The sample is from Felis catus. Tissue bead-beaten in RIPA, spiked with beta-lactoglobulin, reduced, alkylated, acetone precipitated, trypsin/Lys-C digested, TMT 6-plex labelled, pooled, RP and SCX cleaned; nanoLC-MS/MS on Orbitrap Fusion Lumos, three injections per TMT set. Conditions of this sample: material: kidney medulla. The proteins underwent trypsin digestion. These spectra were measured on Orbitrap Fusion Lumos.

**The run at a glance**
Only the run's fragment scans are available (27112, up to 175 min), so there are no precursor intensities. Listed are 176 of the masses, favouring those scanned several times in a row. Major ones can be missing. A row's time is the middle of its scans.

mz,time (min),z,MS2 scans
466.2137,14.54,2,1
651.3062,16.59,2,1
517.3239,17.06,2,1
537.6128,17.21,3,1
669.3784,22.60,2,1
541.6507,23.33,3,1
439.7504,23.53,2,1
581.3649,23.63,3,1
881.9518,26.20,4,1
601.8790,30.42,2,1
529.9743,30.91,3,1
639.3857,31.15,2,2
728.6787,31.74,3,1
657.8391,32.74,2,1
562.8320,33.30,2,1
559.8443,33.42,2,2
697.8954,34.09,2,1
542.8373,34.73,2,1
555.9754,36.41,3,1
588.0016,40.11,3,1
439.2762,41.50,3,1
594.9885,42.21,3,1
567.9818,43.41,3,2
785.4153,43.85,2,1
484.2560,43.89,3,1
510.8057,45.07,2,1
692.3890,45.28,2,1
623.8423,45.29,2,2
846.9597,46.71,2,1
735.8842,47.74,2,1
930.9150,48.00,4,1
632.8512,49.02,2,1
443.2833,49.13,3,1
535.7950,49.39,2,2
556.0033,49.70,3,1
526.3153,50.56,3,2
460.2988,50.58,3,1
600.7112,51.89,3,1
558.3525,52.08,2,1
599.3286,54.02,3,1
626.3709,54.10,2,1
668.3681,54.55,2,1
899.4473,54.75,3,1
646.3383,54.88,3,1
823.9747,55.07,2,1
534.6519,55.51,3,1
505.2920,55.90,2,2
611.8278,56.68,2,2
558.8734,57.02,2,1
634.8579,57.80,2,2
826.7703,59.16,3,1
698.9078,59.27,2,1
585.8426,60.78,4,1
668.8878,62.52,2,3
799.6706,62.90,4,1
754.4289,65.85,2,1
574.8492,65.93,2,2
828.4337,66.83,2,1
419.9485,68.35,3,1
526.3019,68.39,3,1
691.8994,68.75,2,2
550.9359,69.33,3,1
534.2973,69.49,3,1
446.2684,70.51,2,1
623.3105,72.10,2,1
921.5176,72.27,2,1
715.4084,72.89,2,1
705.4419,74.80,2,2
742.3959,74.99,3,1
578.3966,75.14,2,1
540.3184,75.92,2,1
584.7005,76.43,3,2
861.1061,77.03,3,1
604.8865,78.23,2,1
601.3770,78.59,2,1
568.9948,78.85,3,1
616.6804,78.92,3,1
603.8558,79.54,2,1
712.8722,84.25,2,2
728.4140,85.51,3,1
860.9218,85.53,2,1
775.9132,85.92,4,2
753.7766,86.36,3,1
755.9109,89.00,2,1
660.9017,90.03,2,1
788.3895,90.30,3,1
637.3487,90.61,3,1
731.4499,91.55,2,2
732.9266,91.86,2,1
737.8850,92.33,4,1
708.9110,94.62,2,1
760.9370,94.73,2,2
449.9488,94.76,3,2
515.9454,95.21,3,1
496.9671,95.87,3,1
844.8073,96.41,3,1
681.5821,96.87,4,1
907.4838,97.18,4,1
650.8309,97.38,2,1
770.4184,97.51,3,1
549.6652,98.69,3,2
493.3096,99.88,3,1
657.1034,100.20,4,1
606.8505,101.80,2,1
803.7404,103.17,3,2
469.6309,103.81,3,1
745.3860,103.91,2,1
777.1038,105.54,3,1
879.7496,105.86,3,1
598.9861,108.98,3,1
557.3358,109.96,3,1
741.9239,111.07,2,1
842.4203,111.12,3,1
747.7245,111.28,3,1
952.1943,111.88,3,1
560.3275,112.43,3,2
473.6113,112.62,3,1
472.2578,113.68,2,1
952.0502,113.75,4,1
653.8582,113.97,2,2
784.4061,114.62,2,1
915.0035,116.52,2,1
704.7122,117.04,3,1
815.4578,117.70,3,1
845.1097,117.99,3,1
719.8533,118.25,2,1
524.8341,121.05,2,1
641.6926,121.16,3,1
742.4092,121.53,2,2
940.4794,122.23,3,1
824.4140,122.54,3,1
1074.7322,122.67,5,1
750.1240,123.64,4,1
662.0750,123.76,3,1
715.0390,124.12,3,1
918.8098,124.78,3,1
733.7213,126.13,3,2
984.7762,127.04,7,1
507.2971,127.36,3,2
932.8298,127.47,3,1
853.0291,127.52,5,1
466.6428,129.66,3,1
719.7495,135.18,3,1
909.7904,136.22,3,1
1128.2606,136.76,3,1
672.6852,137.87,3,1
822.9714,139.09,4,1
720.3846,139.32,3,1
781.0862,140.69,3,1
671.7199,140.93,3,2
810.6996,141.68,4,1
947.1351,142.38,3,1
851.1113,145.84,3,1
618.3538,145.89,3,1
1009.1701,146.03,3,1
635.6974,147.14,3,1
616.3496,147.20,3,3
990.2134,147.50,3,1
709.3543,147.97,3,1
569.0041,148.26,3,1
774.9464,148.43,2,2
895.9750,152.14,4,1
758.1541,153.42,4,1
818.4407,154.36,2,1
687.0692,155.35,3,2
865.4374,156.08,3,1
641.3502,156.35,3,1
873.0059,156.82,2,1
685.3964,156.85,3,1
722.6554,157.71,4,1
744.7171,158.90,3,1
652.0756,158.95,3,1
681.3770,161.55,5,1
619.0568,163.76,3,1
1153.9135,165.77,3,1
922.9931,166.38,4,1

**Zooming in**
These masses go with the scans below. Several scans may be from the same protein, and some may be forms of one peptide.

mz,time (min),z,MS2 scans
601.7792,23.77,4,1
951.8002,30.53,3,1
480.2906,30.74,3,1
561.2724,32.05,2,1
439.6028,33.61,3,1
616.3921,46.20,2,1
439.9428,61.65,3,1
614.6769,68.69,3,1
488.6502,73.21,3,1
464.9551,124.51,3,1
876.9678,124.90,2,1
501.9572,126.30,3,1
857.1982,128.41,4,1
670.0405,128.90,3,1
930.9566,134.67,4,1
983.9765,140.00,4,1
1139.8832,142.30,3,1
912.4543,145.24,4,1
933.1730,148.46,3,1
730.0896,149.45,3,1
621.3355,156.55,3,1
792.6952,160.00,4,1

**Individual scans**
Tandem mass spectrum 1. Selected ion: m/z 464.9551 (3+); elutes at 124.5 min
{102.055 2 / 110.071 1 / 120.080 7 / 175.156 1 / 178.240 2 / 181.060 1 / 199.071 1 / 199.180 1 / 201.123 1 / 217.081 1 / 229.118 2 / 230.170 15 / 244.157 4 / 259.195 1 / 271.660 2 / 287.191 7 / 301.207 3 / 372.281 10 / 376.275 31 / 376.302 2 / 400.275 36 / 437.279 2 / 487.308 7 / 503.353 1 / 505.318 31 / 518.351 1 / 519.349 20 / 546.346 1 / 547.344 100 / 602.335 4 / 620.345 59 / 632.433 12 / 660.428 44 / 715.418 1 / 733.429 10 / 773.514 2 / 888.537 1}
Peak identities:
376.275 y1
505.318 y2
620.345 y3
733.429 y4
287.191 b1
400.275 b2
547.344 b3
660.428 b4
773.514 b5
888.537 b6
487.308 y2-18
244.157 y2-18^2
602.335 y3-18
715.418 y4-18
259.195 a1
372.281 a2
519.349 a3
632.433 a4
201.123 ID-28 internal
229.118 ID internal
102.055 immonium E
120.080 immonium F
230.170 whole tag
Sequences that fit:
- (tmt)-GLFIIDEK(tmt) (secure)

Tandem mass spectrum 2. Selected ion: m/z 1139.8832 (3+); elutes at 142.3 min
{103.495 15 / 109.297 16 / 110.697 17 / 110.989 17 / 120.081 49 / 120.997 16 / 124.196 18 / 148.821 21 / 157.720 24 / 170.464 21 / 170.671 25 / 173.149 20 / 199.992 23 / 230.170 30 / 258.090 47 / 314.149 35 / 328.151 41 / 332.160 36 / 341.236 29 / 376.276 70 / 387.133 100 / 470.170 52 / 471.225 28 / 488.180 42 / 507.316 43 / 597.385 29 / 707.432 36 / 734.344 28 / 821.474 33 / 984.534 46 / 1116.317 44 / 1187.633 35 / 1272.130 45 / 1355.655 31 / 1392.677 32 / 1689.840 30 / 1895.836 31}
Peak identities:
376.276 y1
507.316 y2
707.432 y4
821.474 y5
984.534 y6
258.090 b2
387.133 b3
488.180 b4
470.170 b4-18
314.149 PSF-18 internal
328.151 PET internal
332.160 PSF internal
120.081 immonium F
230.170 whole tag
Sequences that fit:
- C(cam)PETLFQPSFIGMESAGIHETTYNSIMK(tmt) (probable)

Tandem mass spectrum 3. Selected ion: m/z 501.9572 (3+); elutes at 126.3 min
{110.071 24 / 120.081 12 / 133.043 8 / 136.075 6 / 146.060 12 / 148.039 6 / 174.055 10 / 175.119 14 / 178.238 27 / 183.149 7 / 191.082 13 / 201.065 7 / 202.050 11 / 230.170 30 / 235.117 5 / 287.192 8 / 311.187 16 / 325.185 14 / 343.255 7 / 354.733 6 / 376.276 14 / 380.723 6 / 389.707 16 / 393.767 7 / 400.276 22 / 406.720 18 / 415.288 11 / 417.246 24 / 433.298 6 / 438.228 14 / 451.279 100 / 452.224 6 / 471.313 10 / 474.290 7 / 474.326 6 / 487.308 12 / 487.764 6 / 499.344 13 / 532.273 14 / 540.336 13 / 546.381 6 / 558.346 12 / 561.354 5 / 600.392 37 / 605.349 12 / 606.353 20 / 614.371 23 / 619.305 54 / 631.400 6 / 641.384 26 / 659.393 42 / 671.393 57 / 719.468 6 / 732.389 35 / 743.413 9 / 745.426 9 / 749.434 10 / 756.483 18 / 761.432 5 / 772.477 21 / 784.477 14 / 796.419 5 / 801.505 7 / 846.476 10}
Peak identities:
175.119 y1
417.246 y3
532.273 y4
619.305 y5
732.389 y6
343.255 b1
400.276 b2
471.313 b3
558.346 b4
659.393 b5
772.477 b6
540.336 b4-18
641.384 b5-18
631.400 a5
230.170 whole tag
Sequences that fit:
- (tmt)-IGASTLLSDIER (secure)

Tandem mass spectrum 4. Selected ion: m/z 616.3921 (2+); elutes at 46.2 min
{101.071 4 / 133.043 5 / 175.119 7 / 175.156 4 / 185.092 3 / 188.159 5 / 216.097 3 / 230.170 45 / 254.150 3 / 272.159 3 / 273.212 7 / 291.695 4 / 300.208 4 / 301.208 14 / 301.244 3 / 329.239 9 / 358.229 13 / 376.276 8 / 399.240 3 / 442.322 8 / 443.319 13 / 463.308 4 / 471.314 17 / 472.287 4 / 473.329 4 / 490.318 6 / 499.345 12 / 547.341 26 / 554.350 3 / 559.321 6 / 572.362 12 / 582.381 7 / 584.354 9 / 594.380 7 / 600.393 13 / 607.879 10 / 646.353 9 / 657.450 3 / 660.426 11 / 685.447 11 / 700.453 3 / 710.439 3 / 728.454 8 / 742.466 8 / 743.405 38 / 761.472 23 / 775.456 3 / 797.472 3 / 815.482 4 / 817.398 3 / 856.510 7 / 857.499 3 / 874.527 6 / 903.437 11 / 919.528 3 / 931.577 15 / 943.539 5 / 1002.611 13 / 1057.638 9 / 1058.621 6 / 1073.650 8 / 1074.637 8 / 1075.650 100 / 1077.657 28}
Peak identities:
376.276 y1
490.318 y2
547.341 y3
660.426 y4
761.472 y5
931.577 y7
301.208 b1
358.229 b2
471.314 b3
572.362 b4
685.447 b5
742.466 b6
856.510 b7
554.350 b4-18
273.212 a1
443.319 a3
657.450 a5
607.879 prec-17^2
254.150 GIT-18 internal
272.159 GIT internal
230.170 whole tag
Sequences that fit:
- (tmt)-AGITLGNK(tmt) (secure)

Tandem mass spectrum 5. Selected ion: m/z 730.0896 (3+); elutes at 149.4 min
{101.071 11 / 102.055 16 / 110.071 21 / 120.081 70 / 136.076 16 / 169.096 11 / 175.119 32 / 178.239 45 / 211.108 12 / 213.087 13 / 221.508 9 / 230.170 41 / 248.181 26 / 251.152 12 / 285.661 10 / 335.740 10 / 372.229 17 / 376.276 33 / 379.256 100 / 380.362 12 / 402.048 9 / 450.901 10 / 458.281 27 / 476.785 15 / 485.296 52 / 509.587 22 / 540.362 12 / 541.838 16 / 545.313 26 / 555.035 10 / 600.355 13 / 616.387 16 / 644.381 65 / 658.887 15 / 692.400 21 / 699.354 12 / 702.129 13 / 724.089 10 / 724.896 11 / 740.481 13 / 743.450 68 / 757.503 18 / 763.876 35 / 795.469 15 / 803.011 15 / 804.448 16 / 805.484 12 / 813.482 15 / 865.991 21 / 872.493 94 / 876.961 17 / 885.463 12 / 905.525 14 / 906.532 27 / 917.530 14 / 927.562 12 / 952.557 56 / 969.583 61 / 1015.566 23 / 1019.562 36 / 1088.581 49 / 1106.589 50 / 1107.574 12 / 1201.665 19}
Peak identities:
175.119 y1
335.740 y5^2
757.503 y6
379.256 y6^2
969.583 y8
485.296 y8^2
541.838 y9^2
658.887 y11^2
865.991 y15^2
458.281 b2
545.313 b3
644.381 b4
743.450 b5
872.493 b6
1019.562 b7
1106.589 b8
540.362 y4-17
740.481 y6-17
952.557 y8-17
476.785 y8-17^2
1088.581 b8-18
1201.665 b9-18
616.387 a4
724.089 prec-18^3
213.087 PD internal
102.055 immonium E
120.081 immonium F
230.170 whole tag
Sequences that fit:
- (tmt)-LDSVVEFSIPDSLLIRR (secure)

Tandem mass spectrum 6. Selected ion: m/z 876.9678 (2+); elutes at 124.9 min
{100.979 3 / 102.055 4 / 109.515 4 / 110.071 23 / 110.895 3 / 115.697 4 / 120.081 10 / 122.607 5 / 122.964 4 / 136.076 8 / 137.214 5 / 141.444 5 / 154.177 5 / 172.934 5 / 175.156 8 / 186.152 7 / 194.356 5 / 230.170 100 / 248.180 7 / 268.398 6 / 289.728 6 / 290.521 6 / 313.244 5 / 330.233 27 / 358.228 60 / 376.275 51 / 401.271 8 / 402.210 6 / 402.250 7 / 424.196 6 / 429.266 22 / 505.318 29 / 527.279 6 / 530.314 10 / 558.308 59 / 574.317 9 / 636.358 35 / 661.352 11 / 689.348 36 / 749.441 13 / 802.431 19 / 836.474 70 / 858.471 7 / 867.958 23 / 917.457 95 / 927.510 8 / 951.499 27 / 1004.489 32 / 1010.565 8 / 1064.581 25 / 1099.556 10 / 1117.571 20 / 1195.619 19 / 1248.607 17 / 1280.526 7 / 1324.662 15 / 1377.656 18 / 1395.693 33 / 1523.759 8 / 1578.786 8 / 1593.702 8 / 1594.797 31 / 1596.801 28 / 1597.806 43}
Peak identities:
376.275 y1
505.318 y2
636.358 y3
749.441 y4
836.474 y5
951.499 y6
1064.581 y7
1195.619 y8
1324.662 y9
1395.693 y10
358.228 b1
429.266 b2
558.308 b3
689.348 b4
802.431 b5
917.457 b6
1004.489 b7
1117.571 b8
1248.607 b9
1377.656 b10
1099.556 b8-18
330.233 a1
401.271 a2
530.314 a3
661.352 a4
867.958 prec-18^2
102.055 immonium E
230.170 whole tag
Sequences that fit:
- (tmt)-QAEMLDSLMEK(tmt) (secure)

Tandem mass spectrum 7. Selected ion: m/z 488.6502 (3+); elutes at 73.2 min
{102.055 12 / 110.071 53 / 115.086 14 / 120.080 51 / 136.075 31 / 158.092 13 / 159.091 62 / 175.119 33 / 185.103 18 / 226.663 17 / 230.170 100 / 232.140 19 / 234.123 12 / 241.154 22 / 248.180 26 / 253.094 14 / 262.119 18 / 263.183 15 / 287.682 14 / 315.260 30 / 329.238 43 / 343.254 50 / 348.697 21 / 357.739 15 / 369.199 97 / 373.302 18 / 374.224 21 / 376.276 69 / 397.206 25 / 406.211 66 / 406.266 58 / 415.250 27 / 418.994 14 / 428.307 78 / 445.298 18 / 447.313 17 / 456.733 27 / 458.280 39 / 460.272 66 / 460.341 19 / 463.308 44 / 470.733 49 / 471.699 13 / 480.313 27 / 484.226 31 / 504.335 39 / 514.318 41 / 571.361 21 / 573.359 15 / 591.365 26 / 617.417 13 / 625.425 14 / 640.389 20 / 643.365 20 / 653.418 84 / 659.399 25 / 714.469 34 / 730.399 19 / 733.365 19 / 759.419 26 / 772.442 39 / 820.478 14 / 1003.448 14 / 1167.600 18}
Peak identities:
376.276 y1
504.335 y2
617.417 y3
714.469 y4
357.739 y4^2
406.266 y5^2
329.238 b1
428.307 b2
653.418 b4
625.425 a4
230.170 whole tag
Sequences that fit:
- (tmt)-VVPQPPLQK(tmt) (secure)

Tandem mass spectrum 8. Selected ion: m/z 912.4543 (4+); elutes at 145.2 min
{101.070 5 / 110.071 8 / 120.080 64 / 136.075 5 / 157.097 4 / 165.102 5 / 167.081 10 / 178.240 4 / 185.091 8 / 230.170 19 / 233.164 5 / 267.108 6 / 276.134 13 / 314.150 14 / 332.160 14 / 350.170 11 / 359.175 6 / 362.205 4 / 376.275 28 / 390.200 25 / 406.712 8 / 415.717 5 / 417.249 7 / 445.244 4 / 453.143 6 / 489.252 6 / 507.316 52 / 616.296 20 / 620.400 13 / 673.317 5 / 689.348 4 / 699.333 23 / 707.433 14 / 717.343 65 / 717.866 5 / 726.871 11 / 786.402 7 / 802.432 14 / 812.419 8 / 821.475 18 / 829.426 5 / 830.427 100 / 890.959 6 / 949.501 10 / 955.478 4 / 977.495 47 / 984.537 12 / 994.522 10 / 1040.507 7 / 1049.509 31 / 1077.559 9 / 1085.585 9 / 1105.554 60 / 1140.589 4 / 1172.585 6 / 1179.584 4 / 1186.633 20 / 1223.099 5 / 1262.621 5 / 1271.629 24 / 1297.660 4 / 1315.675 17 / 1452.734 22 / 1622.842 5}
Compared with scan 2, this peptide measures about 229.16 Da heavier. Shared peaks include scan 2's y1, y2, y4, y5 and y6. Moved by the same mass: scan 2's b3 to 616.296, b4 to 717.343.
Peak identities:
376.275 y1
507.316 y2
620.400 y3
707.433 y4
821.475 y5
984.537 y6
1085.585 y7
1186.633 y8
1315.675 y9
1452.734 y10
726.871 y10^2
1622.842 y12
890.959 y14^2
955.478 y15^2
1049.509 y17^2
1179.584 y19^2
1223.099 y20^2
1271.629 y21^2
390.200 b1
616.296 b3
717.343 b4
830.427 b5
977.495 b6
1105.554 b7
1297.660 y9-18
717.866 y10-18^2
1040.507 y17-18^2
1262.621 y21-18^2
699.333 b4-18
812.419 b5-18
362.205 a1
689.348 a4
802.432 a5
949.501 a6
1077.559 a7
157.097 PS-28 internal
167.081 PS-18 internal
185.091 PS internal
267.108 HE internal
276.134 FQ internal
314.150 PSF-18 internal
332.160 PSF internal
445.244 PSFI internal
101.070 immonium Q
110.071 immonium H
120.080 immonium F
136.075 immonium Y
230.170 whole tag
Sequences that fit:
- (tmt)-C(cam)PETLFQPSFIGMESAGIHETTYNSIMK(tmt) (secure)

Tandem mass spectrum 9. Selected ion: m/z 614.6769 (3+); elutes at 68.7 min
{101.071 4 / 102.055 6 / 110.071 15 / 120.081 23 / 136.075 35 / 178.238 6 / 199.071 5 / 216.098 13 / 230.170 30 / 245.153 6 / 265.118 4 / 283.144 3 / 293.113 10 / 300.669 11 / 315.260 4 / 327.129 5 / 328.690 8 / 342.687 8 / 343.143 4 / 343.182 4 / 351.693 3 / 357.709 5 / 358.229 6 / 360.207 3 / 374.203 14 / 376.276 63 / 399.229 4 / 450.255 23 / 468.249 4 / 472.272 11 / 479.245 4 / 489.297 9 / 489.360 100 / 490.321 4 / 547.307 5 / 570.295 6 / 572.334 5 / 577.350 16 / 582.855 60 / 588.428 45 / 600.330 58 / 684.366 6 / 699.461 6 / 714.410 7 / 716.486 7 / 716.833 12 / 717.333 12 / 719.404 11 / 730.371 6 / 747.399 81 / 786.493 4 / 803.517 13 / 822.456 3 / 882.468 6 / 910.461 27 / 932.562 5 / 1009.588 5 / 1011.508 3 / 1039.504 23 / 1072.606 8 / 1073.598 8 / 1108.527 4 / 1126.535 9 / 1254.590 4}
Peak identities:
376.276 y1
489.360 y2
588.428 y3
716.486 y4
803.517 y5
932.562 y6
358.229 b1
472.272 b2
600.330 b3
747.399 b4
910.461 b5
1039.504 b6
1126.535 b7
1254.590 b8
699.461 y4-17
786.493 y5-17
730.371 b4-17
1108.527 b7-18
572.334 a3
719.404 a4
882.468 a5
1011.508 a6
216.098 SQ internal
265.118 YE-28 internal
293.113 YE internal
101.071 immonium Q
102.055 immonium E
120.081 immonium F
136.075 immonium Y
230.170 whole tag
Sequences that fit:
- (tmt)-QNQFYESQVIK(tmt) (secure)

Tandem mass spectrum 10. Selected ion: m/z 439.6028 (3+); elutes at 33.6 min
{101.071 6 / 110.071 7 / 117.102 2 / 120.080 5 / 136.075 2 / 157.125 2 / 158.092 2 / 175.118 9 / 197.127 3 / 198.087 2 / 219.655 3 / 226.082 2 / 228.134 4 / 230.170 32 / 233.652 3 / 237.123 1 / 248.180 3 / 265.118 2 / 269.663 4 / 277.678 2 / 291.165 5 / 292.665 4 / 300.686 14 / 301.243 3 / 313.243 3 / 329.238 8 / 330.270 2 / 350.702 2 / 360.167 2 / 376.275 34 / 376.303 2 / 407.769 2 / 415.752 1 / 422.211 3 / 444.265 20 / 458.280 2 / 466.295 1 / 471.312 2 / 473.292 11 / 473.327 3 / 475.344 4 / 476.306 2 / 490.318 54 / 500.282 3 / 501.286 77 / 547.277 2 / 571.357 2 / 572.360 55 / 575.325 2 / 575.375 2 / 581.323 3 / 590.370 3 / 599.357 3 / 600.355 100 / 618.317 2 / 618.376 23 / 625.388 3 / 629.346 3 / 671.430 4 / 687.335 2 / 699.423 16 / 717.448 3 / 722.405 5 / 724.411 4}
Peak identities:
376.275 y1
490.318 y2
618.376 y3
717.448 y4
329.238 b1
444.265 b2
501.286 b3
600.355 b4
699.423 b5
301.243 a1
473.292 a3
572.360 a4
671.430 a5
228.134 VQ internal
101.071 immonium Q
230.170 whole tag
Sequences that fit:
- (tmt)-VDGVVQNK(tmt) (secure)

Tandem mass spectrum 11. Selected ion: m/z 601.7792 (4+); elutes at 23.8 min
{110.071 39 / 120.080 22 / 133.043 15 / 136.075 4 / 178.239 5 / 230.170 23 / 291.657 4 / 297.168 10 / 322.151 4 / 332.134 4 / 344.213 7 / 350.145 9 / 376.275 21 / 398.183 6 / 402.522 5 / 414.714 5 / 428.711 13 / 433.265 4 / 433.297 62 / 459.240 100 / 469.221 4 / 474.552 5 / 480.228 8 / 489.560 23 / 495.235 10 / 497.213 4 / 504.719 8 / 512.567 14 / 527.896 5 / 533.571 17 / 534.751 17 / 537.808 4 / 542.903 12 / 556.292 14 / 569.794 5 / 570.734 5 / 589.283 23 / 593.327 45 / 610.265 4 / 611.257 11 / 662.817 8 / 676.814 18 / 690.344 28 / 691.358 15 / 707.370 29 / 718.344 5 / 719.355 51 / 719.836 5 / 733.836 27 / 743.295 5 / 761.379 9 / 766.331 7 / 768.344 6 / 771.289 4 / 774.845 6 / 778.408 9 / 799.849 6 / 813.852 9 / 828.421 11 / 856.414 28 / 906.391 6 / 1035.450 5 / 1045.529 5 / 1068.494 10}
Peak identities:
376.275 y1
433.297 y2
593.327 y3
297.168 y3^2
707.370 y4
778.408 y5
774.845 y11^2
344.213 b1
459.240 b2
556.292 b3
719.355 b4
856.414 b5
428.711 b5^2
1068.494 b7
534.751 b7^2
402.522 b8^3
676.814 b9^2
733.836 b10^2
489.560 b10^3
813.852 b11^2
542.903 b11^3
906.391 b13^2
690.344 y4-17
761.379 y5-17
1035.450 y7-17
766.331 y11-17^2
691.358 a4
828.421 a5
350.145 HPD internal
398.183 PYH internal
495.235 PYHP internal
497.213 PDHF internal
610.265 PYHPD internal
611.257 PDHFN internal
771.289 PDHFNC(cam) internal
110.071 immonium H
120.080 immonium F
133.043 immonium C(cam)
136.075 immonium Y
230.170 whole tag
Sequences that fit:
- (tmt)-NDPYHPDHFNC(cam)ANC(cam)GK(tmt) (secure)

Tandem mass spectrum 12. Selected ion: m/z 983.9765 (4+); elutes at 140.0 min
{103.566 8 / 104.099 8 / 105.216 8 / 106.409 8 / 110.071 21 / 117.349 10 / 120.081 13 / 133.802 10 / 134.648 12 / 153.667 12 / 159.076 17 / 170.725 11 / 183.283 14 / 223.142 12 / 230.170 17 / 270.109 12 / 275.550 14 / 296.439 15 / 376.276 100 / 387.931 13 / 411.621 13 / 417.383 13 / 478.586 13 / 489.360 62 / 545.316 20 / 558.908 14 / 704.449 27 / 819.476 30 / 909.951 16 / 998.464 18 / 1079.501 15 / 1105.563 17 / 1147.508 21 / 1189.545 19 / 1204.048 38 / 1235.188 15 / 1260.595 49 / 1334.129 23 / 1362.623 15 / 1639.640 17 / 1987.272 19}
Peak identities:
376.276 y1
489.360 y2
704.449 y4
819.476 y5
545.316 b3
1079.501 b8
1147.508 b19^2
1204.048 b20^2
1260.595 b21^2
1334.129 b22^2
1362.623 b23^2
159.076 GT internal
270.109 PDG internal
110.071 immonium H
120.081 immonium F
230.170 whole tag
Sequences that fit:
- (tmt)-VTDETSGC(cam)SLTC(cam)AQ(deam)FHPDGLIFGTGTMDSQIK(tmt) (favoured)

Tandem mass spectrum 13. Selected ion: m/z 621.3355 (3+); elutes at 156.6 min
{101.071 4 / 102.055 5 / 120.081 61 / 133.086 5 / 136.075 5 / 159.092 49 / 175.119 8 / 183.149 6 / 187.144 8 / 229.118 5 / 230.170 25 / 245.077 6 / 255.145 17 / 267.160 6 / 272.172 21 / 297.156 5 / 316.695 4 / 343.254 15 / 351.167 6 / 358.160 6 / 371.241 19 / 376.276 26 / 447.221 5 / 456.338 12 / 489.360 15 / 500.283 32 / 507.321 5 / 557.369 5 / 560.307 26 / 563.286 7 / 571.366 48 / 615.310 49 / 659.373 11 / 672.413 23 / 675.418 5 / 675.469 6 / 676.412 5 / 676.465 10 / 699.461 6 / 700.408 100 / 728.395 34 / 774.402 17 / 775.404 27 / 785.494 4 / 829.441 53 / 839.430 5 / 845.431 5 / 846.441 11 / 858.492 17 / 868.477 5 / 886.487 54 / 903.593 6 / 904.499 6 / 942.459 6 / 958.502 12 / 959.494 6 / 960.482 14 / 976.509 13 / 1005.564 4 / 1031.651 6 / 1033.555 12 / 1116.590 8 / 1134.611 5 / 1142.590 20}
Peak identities:
175.119 y1
272.172 y2
371.241 y3
500.283 y4
615.310 y5
728.395 y6
829.441 y7
976.509 y8
343.254 b1
456.338 b2
571.366 b3
700.408 b4
886.487 b5
1033.555 b6
1134.611 b7
255.145 y2-17
958.502 y8-18
868.477 b5-18
1116.590 b7-18
672.413 a4
858.492 a5
1005.564 a6
229.118 LD internal
245.077 DE internal
358.160 LDE internal
102.055 immonium E
120.081 immonium F
159.092 immonium W
230.170 whole tag
Sequences that fit:
- (tmt)-LLDEWFTLDEVPR (secure)

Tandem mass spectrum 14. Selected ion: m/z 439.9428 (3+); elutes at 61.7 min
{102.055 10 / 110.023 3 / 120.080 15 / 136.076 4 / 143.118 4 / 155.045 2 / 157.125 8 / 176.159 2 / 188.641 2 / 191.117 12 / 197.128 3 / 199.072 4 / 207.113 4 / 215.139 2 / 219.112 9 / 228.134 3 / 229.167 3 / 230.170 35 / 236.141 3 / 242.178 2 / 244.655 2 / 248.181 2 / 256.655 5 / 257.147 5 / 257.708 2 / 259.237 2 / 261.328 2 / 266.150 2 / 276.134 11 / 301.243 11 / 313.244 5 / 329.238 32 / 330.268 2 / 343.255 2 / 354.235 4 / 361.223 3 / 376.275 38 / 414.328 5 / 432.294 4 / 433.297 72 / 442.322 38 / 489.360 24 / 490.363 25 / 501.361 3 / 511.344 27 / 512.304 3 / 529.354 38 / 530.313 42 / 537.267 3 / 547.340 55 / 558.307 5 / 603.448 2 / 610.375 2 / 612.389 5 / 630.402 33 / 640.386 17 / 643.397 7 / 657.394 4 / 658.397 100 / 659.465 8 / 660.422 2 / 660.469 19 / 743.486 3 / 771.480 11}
Peak identities:
376.275 y1
188.641 y1^2
433.297 y2
547.340 y3
660.422 y4
329.238 b1
442.322 b2
529.354 b3
658.397 b4
771.480 b5
530.313 y3-17
643.397 y4-17
511.344 b3-18
640.386 b4-18
301.243 a1
414.328 a2
501.361 a3
630.402 a4
743.486 a5
228.134 LN internal
102.055 immonium E
230.170 whole tag
Sequences that fit:
- (tmt)-VISELNGK(tmt) (secure)

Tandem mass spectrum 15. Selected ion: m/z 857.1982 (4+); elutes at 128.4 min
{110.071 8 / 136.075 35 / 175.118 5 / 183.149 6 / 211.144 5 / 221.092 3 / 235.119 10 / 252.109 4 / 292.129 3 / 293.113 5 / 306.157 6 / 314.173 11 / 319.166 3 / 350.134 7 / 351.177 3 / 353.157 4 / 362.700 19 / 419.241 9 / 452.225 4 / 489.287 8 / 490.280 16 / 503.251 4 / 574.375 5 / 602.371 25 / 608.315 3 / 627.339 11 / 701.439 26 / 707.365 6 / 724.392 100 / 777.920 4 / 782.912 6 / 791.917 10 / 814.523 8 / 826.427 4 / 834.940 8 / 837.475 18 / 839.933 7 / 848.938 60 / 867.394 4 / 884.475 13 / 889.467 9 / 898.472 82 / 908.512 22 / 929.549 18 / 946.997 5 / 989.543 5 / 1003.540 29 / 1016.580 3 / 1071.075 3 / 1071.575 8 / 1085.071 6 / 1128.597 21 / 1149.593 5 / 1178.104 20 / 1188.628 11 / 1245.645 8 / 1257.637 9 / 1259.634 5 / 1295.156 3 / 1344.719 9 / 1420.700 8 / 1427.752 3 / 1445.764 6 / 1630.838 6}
Peak identities:
175.118 y1
306.157 y2
419.241 y3
490.280 y4
627.339 y5
314.173 y5^2
724.392 y6
362.700 y6^2
837.475 y7
908.512 y8
1071.575 y9
1128.597 y10
1257.637 y11
1420.700 y12
1630.838 y14
489.287 b3
602.371 b4
701.439 b5
814.523 b6
929.549 b7
1016.580 b8
1188.628 b10
1245.645 b11
1344.719 b12
1445.764 b13
791.917 b14^2
848.938 b15^2
898.472 b16^2
946.997 b17^2
1003.540 b18^2
1085.071 b19^2
1149.593 b20^2
1178.104 b21^2
1259.634 b22^2
1295.156 b23^2
707.365 y6-17
1427.752 b13-18
782.912 b14-18^2
839.933 b15-18^2
889.467 b16-18^2
574.375 a4
183.149 PI-28 internal
211.144 PI internal
221.092 GY internal
235.119 PH internal
252.109 HN internal
292.129 GYA internal
293.113 YE internal
350.134 YEG internal
351.177 HNV internal
353.157 THN internal
452.225 VTHN internal
503.251 PIYE internal
110.071 immonium H
136.075 immonium Y
Sequences that fit:
- (tmt)-TTGIVLDSGDGVTHNVPIYEGYALPHAIMR (secure)

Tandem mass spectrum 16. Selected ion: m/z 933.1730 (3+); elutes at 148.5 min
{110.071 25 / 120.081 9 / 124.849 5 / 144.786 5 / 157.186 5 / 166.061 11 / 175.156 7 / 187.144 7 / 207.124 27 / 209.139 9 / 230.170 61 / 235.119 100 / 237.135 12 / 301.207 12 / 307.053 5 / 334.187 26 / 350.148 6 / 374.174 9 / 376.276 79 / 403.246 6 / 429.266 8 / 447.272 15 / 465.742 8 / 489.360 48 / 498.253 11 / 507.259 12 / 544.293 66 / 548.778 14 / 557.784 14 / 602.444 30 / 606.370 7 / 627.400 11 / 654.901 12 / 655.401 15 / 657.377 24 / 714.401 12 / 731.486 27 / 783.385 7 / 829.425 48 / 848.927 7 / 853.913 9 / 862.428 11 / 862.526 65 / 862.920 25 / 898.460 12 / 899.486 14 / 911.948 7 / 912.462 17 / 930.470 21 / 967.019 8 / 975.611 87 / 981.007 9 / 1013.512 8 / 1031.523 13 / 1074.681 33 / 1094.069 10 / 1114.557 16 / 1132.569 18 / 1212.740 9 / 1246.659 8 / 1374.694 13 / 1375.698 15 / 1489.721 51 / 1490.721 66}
Peak identities:
376.276 y1
489.360 y2
602.444 y3
731.486 y4
862.526 y5
975.611 y6
1074.681 y7
606.370 y8^2
654.901 y9^2
301.207 b1
429.266 b2
544.293 b3
657.377 b4
714.401 b5
829.425 b6
930.470 b7
1031.523 b8
1132.569 b9
1374.694 b11
1489.721 b12
862.428 b14^2
911.948 b15^2
912.462 b7-18
1013.512 b8-18
1114.557 b9-18
853.913 b14-17^2
207.124 PH-28 internal
209.139 HV-28 internal
235.119 PH internal
237.135 HV internal
334.187 PHV internal
350.148 DPH internal
374.174 IME internal
447.272 PHVI internal
110.071 immonium H
230.170 whole tag
655.401 y9^2 iso1
1375.698 b11 iso1
1490.721 b12 iso1
Sequences that fit:
- (tmt)-AQDLGDTTTLEDPHVIMEILK(tmt) (secure)

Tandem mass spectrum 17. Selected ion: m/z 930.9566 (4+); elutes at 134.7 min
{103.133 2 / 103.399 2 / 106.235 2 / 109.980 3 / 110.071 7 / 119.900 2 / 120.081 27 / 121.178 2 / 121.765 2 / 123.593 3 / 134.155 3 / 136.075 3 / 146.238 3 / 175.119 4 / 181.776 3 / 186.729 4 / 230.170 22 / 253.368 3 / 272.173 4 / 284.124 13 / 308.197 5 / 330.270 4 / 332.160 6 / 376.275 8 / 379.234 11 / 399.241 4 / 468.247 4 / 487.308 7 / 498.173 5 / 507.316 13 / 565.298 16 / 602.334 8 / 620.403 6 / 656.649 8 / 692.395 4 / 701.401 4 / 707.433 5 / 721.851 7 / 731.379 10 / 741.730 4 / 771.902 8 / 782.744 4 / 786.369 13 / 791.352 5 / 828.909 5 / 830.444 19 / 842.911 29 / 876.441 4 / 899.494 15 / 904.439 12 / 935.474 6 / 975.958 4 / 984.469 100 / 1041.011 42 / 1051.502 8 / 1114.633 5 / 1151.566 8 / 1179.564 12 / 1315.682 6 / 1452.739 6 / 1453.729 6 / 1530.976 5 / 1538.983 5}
Compared with scan 8, the neutral mass is about 74.01 Da heavier. The peaks in common include that scan's y1, y2, y3, y4, y9 and y10. Moved by the same mass: scan 8's b4 to 791.352 (b6 here), b5 to 904.439 (b7 here), b6 to 1051.502 (b8 here), b7 to 1179.564 (b9 here).
Peak identities:
376.275 y1
507.316 y2
620.403 y3
707.433 y4
1315.682 y9
1452.739 y10
565.298 y13^3
791.352 b6
904.439 b7
1051.502 b8
1179.564 b9
1041.011 y17-17^2
876.441 a7
1151.566 a9
332.160 PSF internal
110.071 immonium H
120.081 immonium F
136.075 immonium Y
230.170 whole tag
Sequences that fit:
- FRC(cam)PETLFQPSFIGMESAGIHETTYNSIMK(tmt) (probable)

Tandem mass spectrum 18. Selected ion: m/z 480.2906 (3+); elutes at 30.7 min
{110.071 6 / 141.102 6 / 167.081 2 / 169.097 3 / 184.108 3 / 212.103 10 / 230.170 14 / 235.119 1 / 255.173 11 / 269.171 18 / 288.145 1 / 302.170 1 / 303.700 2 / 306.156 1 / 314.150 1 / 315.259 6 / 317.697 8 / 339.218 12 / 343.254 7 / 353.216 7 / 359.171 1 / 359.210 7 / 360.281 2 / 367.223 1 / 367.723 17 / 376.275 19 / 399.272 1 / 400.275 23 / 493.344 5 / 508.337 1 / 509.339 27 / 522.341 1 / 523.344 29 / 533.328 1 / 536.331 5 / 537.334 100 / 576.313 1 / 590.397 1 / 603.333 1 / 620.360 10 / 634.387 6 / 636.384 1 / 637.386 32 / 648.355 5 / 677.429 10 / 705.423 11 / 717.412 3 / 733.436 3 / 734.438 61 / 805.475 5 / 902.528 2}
Peak identities:
376.275 y1
523.344 y2
637.386 y3
734.438 y4
367.723 y4^2
805.475 y5
902.528 y6
343.254 b1
400.275 b2
537.334 b3
269.171 b3^2
634.387 b4
317.697 b4^2
705.423 b5
353.216 b5^2
620.360 y3-17
717.412 y4-17
359.210 y4-17^2
315.259 a1
509.339 a3
677.429 a5
141.102 PA-28 internal
169.097 PA internal
184.108 PN-28 internal
212.103 PN internal
235.119 HP internal
306.156 HPA internal
359.171 PNF internal
110.071 immonium H
230.170 whole tag
Sequences that fit:
- (tmt)-IGHPAPNFK(tmt) (secure)

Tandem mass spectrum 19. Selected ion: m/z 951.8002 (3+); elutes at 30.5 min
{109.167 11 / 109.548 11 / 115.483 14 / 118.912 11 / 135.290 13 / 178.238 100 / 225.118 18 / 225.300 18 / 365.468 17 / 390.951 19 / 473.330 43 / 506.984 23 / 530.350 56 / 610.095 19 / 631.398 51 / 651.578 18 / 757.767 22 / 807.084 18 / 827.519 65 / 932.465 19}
Peak identities: -
Sequences that fit: no peptide assigned

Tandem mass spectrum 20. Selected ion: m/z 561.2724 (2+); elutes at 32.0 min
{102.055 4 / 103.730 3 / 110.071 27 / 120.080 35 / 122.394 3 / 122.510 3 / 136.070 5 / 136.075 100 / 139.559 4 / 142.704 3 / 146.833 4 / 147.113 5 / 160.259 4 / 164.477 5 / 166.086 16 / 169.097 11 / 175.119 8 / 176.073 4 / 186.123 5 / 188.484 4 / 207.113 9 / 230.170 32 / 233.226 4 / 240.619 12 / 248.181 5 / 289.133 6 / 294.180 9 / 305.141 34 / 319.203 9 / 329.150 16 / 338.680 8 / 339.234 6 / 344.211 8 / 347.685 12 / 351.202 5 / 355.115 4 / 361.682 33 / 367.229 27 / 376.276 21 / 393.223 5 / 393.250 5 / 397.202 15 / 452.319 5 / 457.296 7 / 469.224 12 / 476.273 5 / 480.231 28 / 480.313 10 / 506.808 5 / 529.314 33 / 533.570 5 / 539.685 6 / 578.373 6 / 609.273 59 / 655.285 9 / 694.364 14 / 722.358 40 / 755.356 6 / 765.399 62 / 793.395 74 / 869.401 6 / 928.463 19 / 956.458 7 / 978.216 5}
Peak identities:
166.086 y1
329.150 y2
480.231 b4
240.619 b4^2
609.273 b5
305.141 b5^2
722.358 b6
361.682 b6^2
793.395 b7
397.202 b7^2
956.458 b8
694.364 a6
765.399 a7
928.463 a8
102.055 immonium E
110.071 immonium H
120.080 immonium F
136.075 immonium Y
Sequences that fit:
- ARHDELAYF (probable)

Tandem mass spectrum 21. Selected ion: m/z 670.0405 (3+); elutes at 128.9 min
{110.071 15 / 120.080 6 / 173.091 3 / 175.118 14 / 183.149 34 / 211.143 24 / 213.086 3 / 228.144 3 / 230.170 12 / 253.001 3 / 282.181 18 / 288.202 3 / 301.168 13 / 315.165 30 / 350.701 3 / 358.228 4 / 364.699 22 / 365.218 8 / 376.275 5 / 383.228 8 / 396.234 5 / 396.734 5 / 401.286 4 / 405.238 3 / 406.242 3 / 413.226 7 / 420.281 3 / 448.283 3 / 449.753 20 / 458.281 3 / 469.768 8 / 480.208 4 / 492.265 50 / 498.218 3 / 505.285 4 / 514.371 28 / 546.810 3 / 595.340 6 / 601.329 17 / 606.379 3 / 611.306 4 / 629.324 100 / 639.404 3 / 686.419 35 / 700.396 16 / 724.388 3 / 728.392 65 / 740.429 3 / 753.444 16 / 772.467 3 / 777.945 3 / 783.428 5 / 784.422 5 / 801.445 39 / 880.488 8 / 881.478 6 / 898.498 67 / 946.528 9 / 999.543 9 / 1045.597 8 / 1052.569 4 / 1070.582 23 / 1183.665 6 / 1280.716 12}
Peak identities:
175.118 y1
288.202 y2
401.286 y3
514.371 y4
686.419 y6
801.445 y7
898.498 y8
449.753 y8^2
999.543 y9
1070.582 y10
1183.665 y11
1280.716 y12
492.265 b2
629.324 b3
315.165 b3^2
728.392 b4
364.699 b4^2
413.226 b5^2
469.768 b6^2
505.285 b7^2
783.428 y7-18
784.422 y7-17
880.488 y8-18
881.478 y8-17
1052.569 y10-18
546.810 b8-18^2
601.329 a3
700.396 a4
173.091 AT internal
183.149 PL-28 internal
211.143 PL internal
213.086 PN(deam) internal
282.181 PLA internal
383.228 PLAT internal
498.218 PN(deam)GDI internal
611.306 PN(deam)GDIL internal
110.071 immonium H
120.080 immonium F
230.170 whole tag
Sequences that fit:
- (tmt)-FDHVPLATPN(deam)GDILIR (secure)

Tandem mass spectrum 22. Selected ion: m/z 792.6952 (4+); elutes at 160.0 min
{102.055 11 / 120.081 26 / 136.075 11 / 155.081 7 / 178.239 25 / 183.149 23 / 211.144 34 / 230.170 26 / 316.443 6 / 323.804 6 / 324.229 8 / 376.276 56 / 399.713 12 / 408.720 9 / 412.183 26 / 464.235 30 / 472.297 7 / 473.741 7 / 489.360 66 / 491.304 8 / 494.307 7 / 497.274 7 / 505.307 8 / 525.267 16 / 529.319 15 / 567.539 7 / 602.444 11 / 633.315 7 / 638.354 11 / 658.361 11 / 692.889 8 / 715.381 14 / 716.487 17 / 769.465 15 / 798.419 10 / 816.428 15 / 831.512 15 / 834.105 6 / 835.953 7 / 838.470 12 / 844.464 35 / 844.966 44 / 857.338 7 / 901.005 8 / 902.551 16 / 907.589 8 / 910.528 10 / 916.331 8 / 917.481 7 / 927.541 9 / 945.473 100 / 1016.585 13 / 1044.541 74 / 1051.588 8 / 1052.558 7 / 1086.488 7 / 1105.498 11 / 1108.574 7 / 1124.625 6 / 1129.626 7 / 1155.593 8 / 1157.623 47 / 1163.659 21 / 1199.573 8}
Peak identities:
376.276 y1
489.360 y2
602.444 y3
716.487 y4
831.512 y5
902.551 y6
1016.585 y7
1163.659 y8
844.464 y14^2
901.005 y15^2
529.319 b3
658.361 b4
715.381 b5
816.428 b6
945.473 b7
1044.541 b8
1157.623 b9
835.953 y14-17^2
798.419 b6-18
917.481 a7
1129.626 a9
155.081 PG internal
183.149 IP-28 internal
211.144 IP internal
324.229 IPL internal
412.183 PGAGE internal
525.267 PGAGEI internal
102.055 immonium E
120.081 immonium F
230.170 whole tag
844.966 y14^2 iso1
Sequences that fit:
- (tmt)-GIEEGTEVIPLIPGAGEIFNADNIIK(tmt) (secure)

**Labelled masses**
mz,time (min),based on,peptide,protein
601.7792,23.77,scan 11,(tmt)-NDPYHPDHFNC(cam)ANC(cam)GK(tmt),LIMS1
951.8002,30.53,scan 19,no label,-
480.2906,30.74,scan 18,(tmt)-IGHPAPNFK(tmt),PRDX1
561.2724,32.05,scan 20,ARHDELAYF,Cystatin domain-containing protein (A0ABI7ZNN2)
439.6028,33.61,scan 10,(tmt)-VDGVVQNK(tmt),Ig kappa chain (A0A291NH05)
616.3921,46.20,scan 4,(tmt)-AGITLGNK(tmt),SORD
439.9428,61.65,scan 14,(tmt)-VISELNGK(tmt),RPLP2
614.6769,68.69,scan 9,(tmt)-QNQFYESQVIK(tmt),HNRNPUL1
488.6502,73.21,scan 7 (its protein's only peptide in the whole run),(tmt)-VVPQPPLQK(tmt),SEC24B (rests on one peptide)
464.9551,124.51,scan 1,(tmt)-GLFIIDEK(tmt),PRDX1
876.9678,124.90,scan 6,(tmt)-QAEMLDSLMEK(tmt),AK2
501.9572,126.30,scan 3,(tmt)-IGASTLLSDIER,DERA
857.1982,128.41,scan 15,(tmt)-TTGIVLDSGDGVTHNVPIYEGYALPHAIMR,a variant or close relative of ACTB
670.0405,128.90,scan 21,(tmt)-FDHVPLATPN(deam)GDILIR,ABCD3
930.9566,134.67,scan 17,FRC(cam)PETLFQPSFIGMESAGIHETTYNSIMK(tmt),a variant or close relative of ACTB
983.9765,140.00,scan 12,(tmt)-VTDETSGC(cam)SLTC(cam)AQ(deam)FHPDGLIFGTGTMDSQIK(tmt) (uncertain),"PRPF19, if the peptide is right"
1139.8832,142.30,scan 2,C(cam)PETLFQPSFIGMESAGIHETTYNSIMK(tmt),a variant or close relative of ACTB
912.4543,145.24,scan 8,(tmt)-C(cam)PETLFQPSFIGMESAGIHETTYNSIMK(tmt),a variant or close relative of ACTB
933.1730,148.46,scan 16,(tmt)-AQDLGDTTTLEDPHVIMEILK(tmt),ACSS1
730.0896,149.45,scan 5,(tmt)-LDSVVEFSIPDSLLIRR,AK2
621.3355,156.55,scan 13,(tmt)-LLDEWFTLDEVPR,ESYT2
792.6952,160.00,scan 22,(tmt)-GIEEGTEVIPLIPGAGEIFNADNIIK(tmt),ABCD3

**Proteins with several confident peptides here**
- Scans 1 and 18: 2 peptides of Peroxiredoxin-1 (PRDX1, A0ABI8A017). These scans cover residues 23-31 and 144-151 of its 214 residues.
- Scans 2, 8, 15 and 17: 3 peptides of Actin, cytoplasmic 1 (ACTB, A0ABI7WIJ4) or of its close relatives.
- Scans 5 and 6: 2 peptides of Adenylate kinase 2, mitochondrial (AK2, A0ABI8AP21). These scans cover residues 109-119 and 124-140 of its 302 residues.
- Scans 21 and 22: 2 peptides of ATP binding cassette subfamily D member 3 (ABCD3, A0ABI7Y363). These scans cover residues 431-472 of its 674 residues.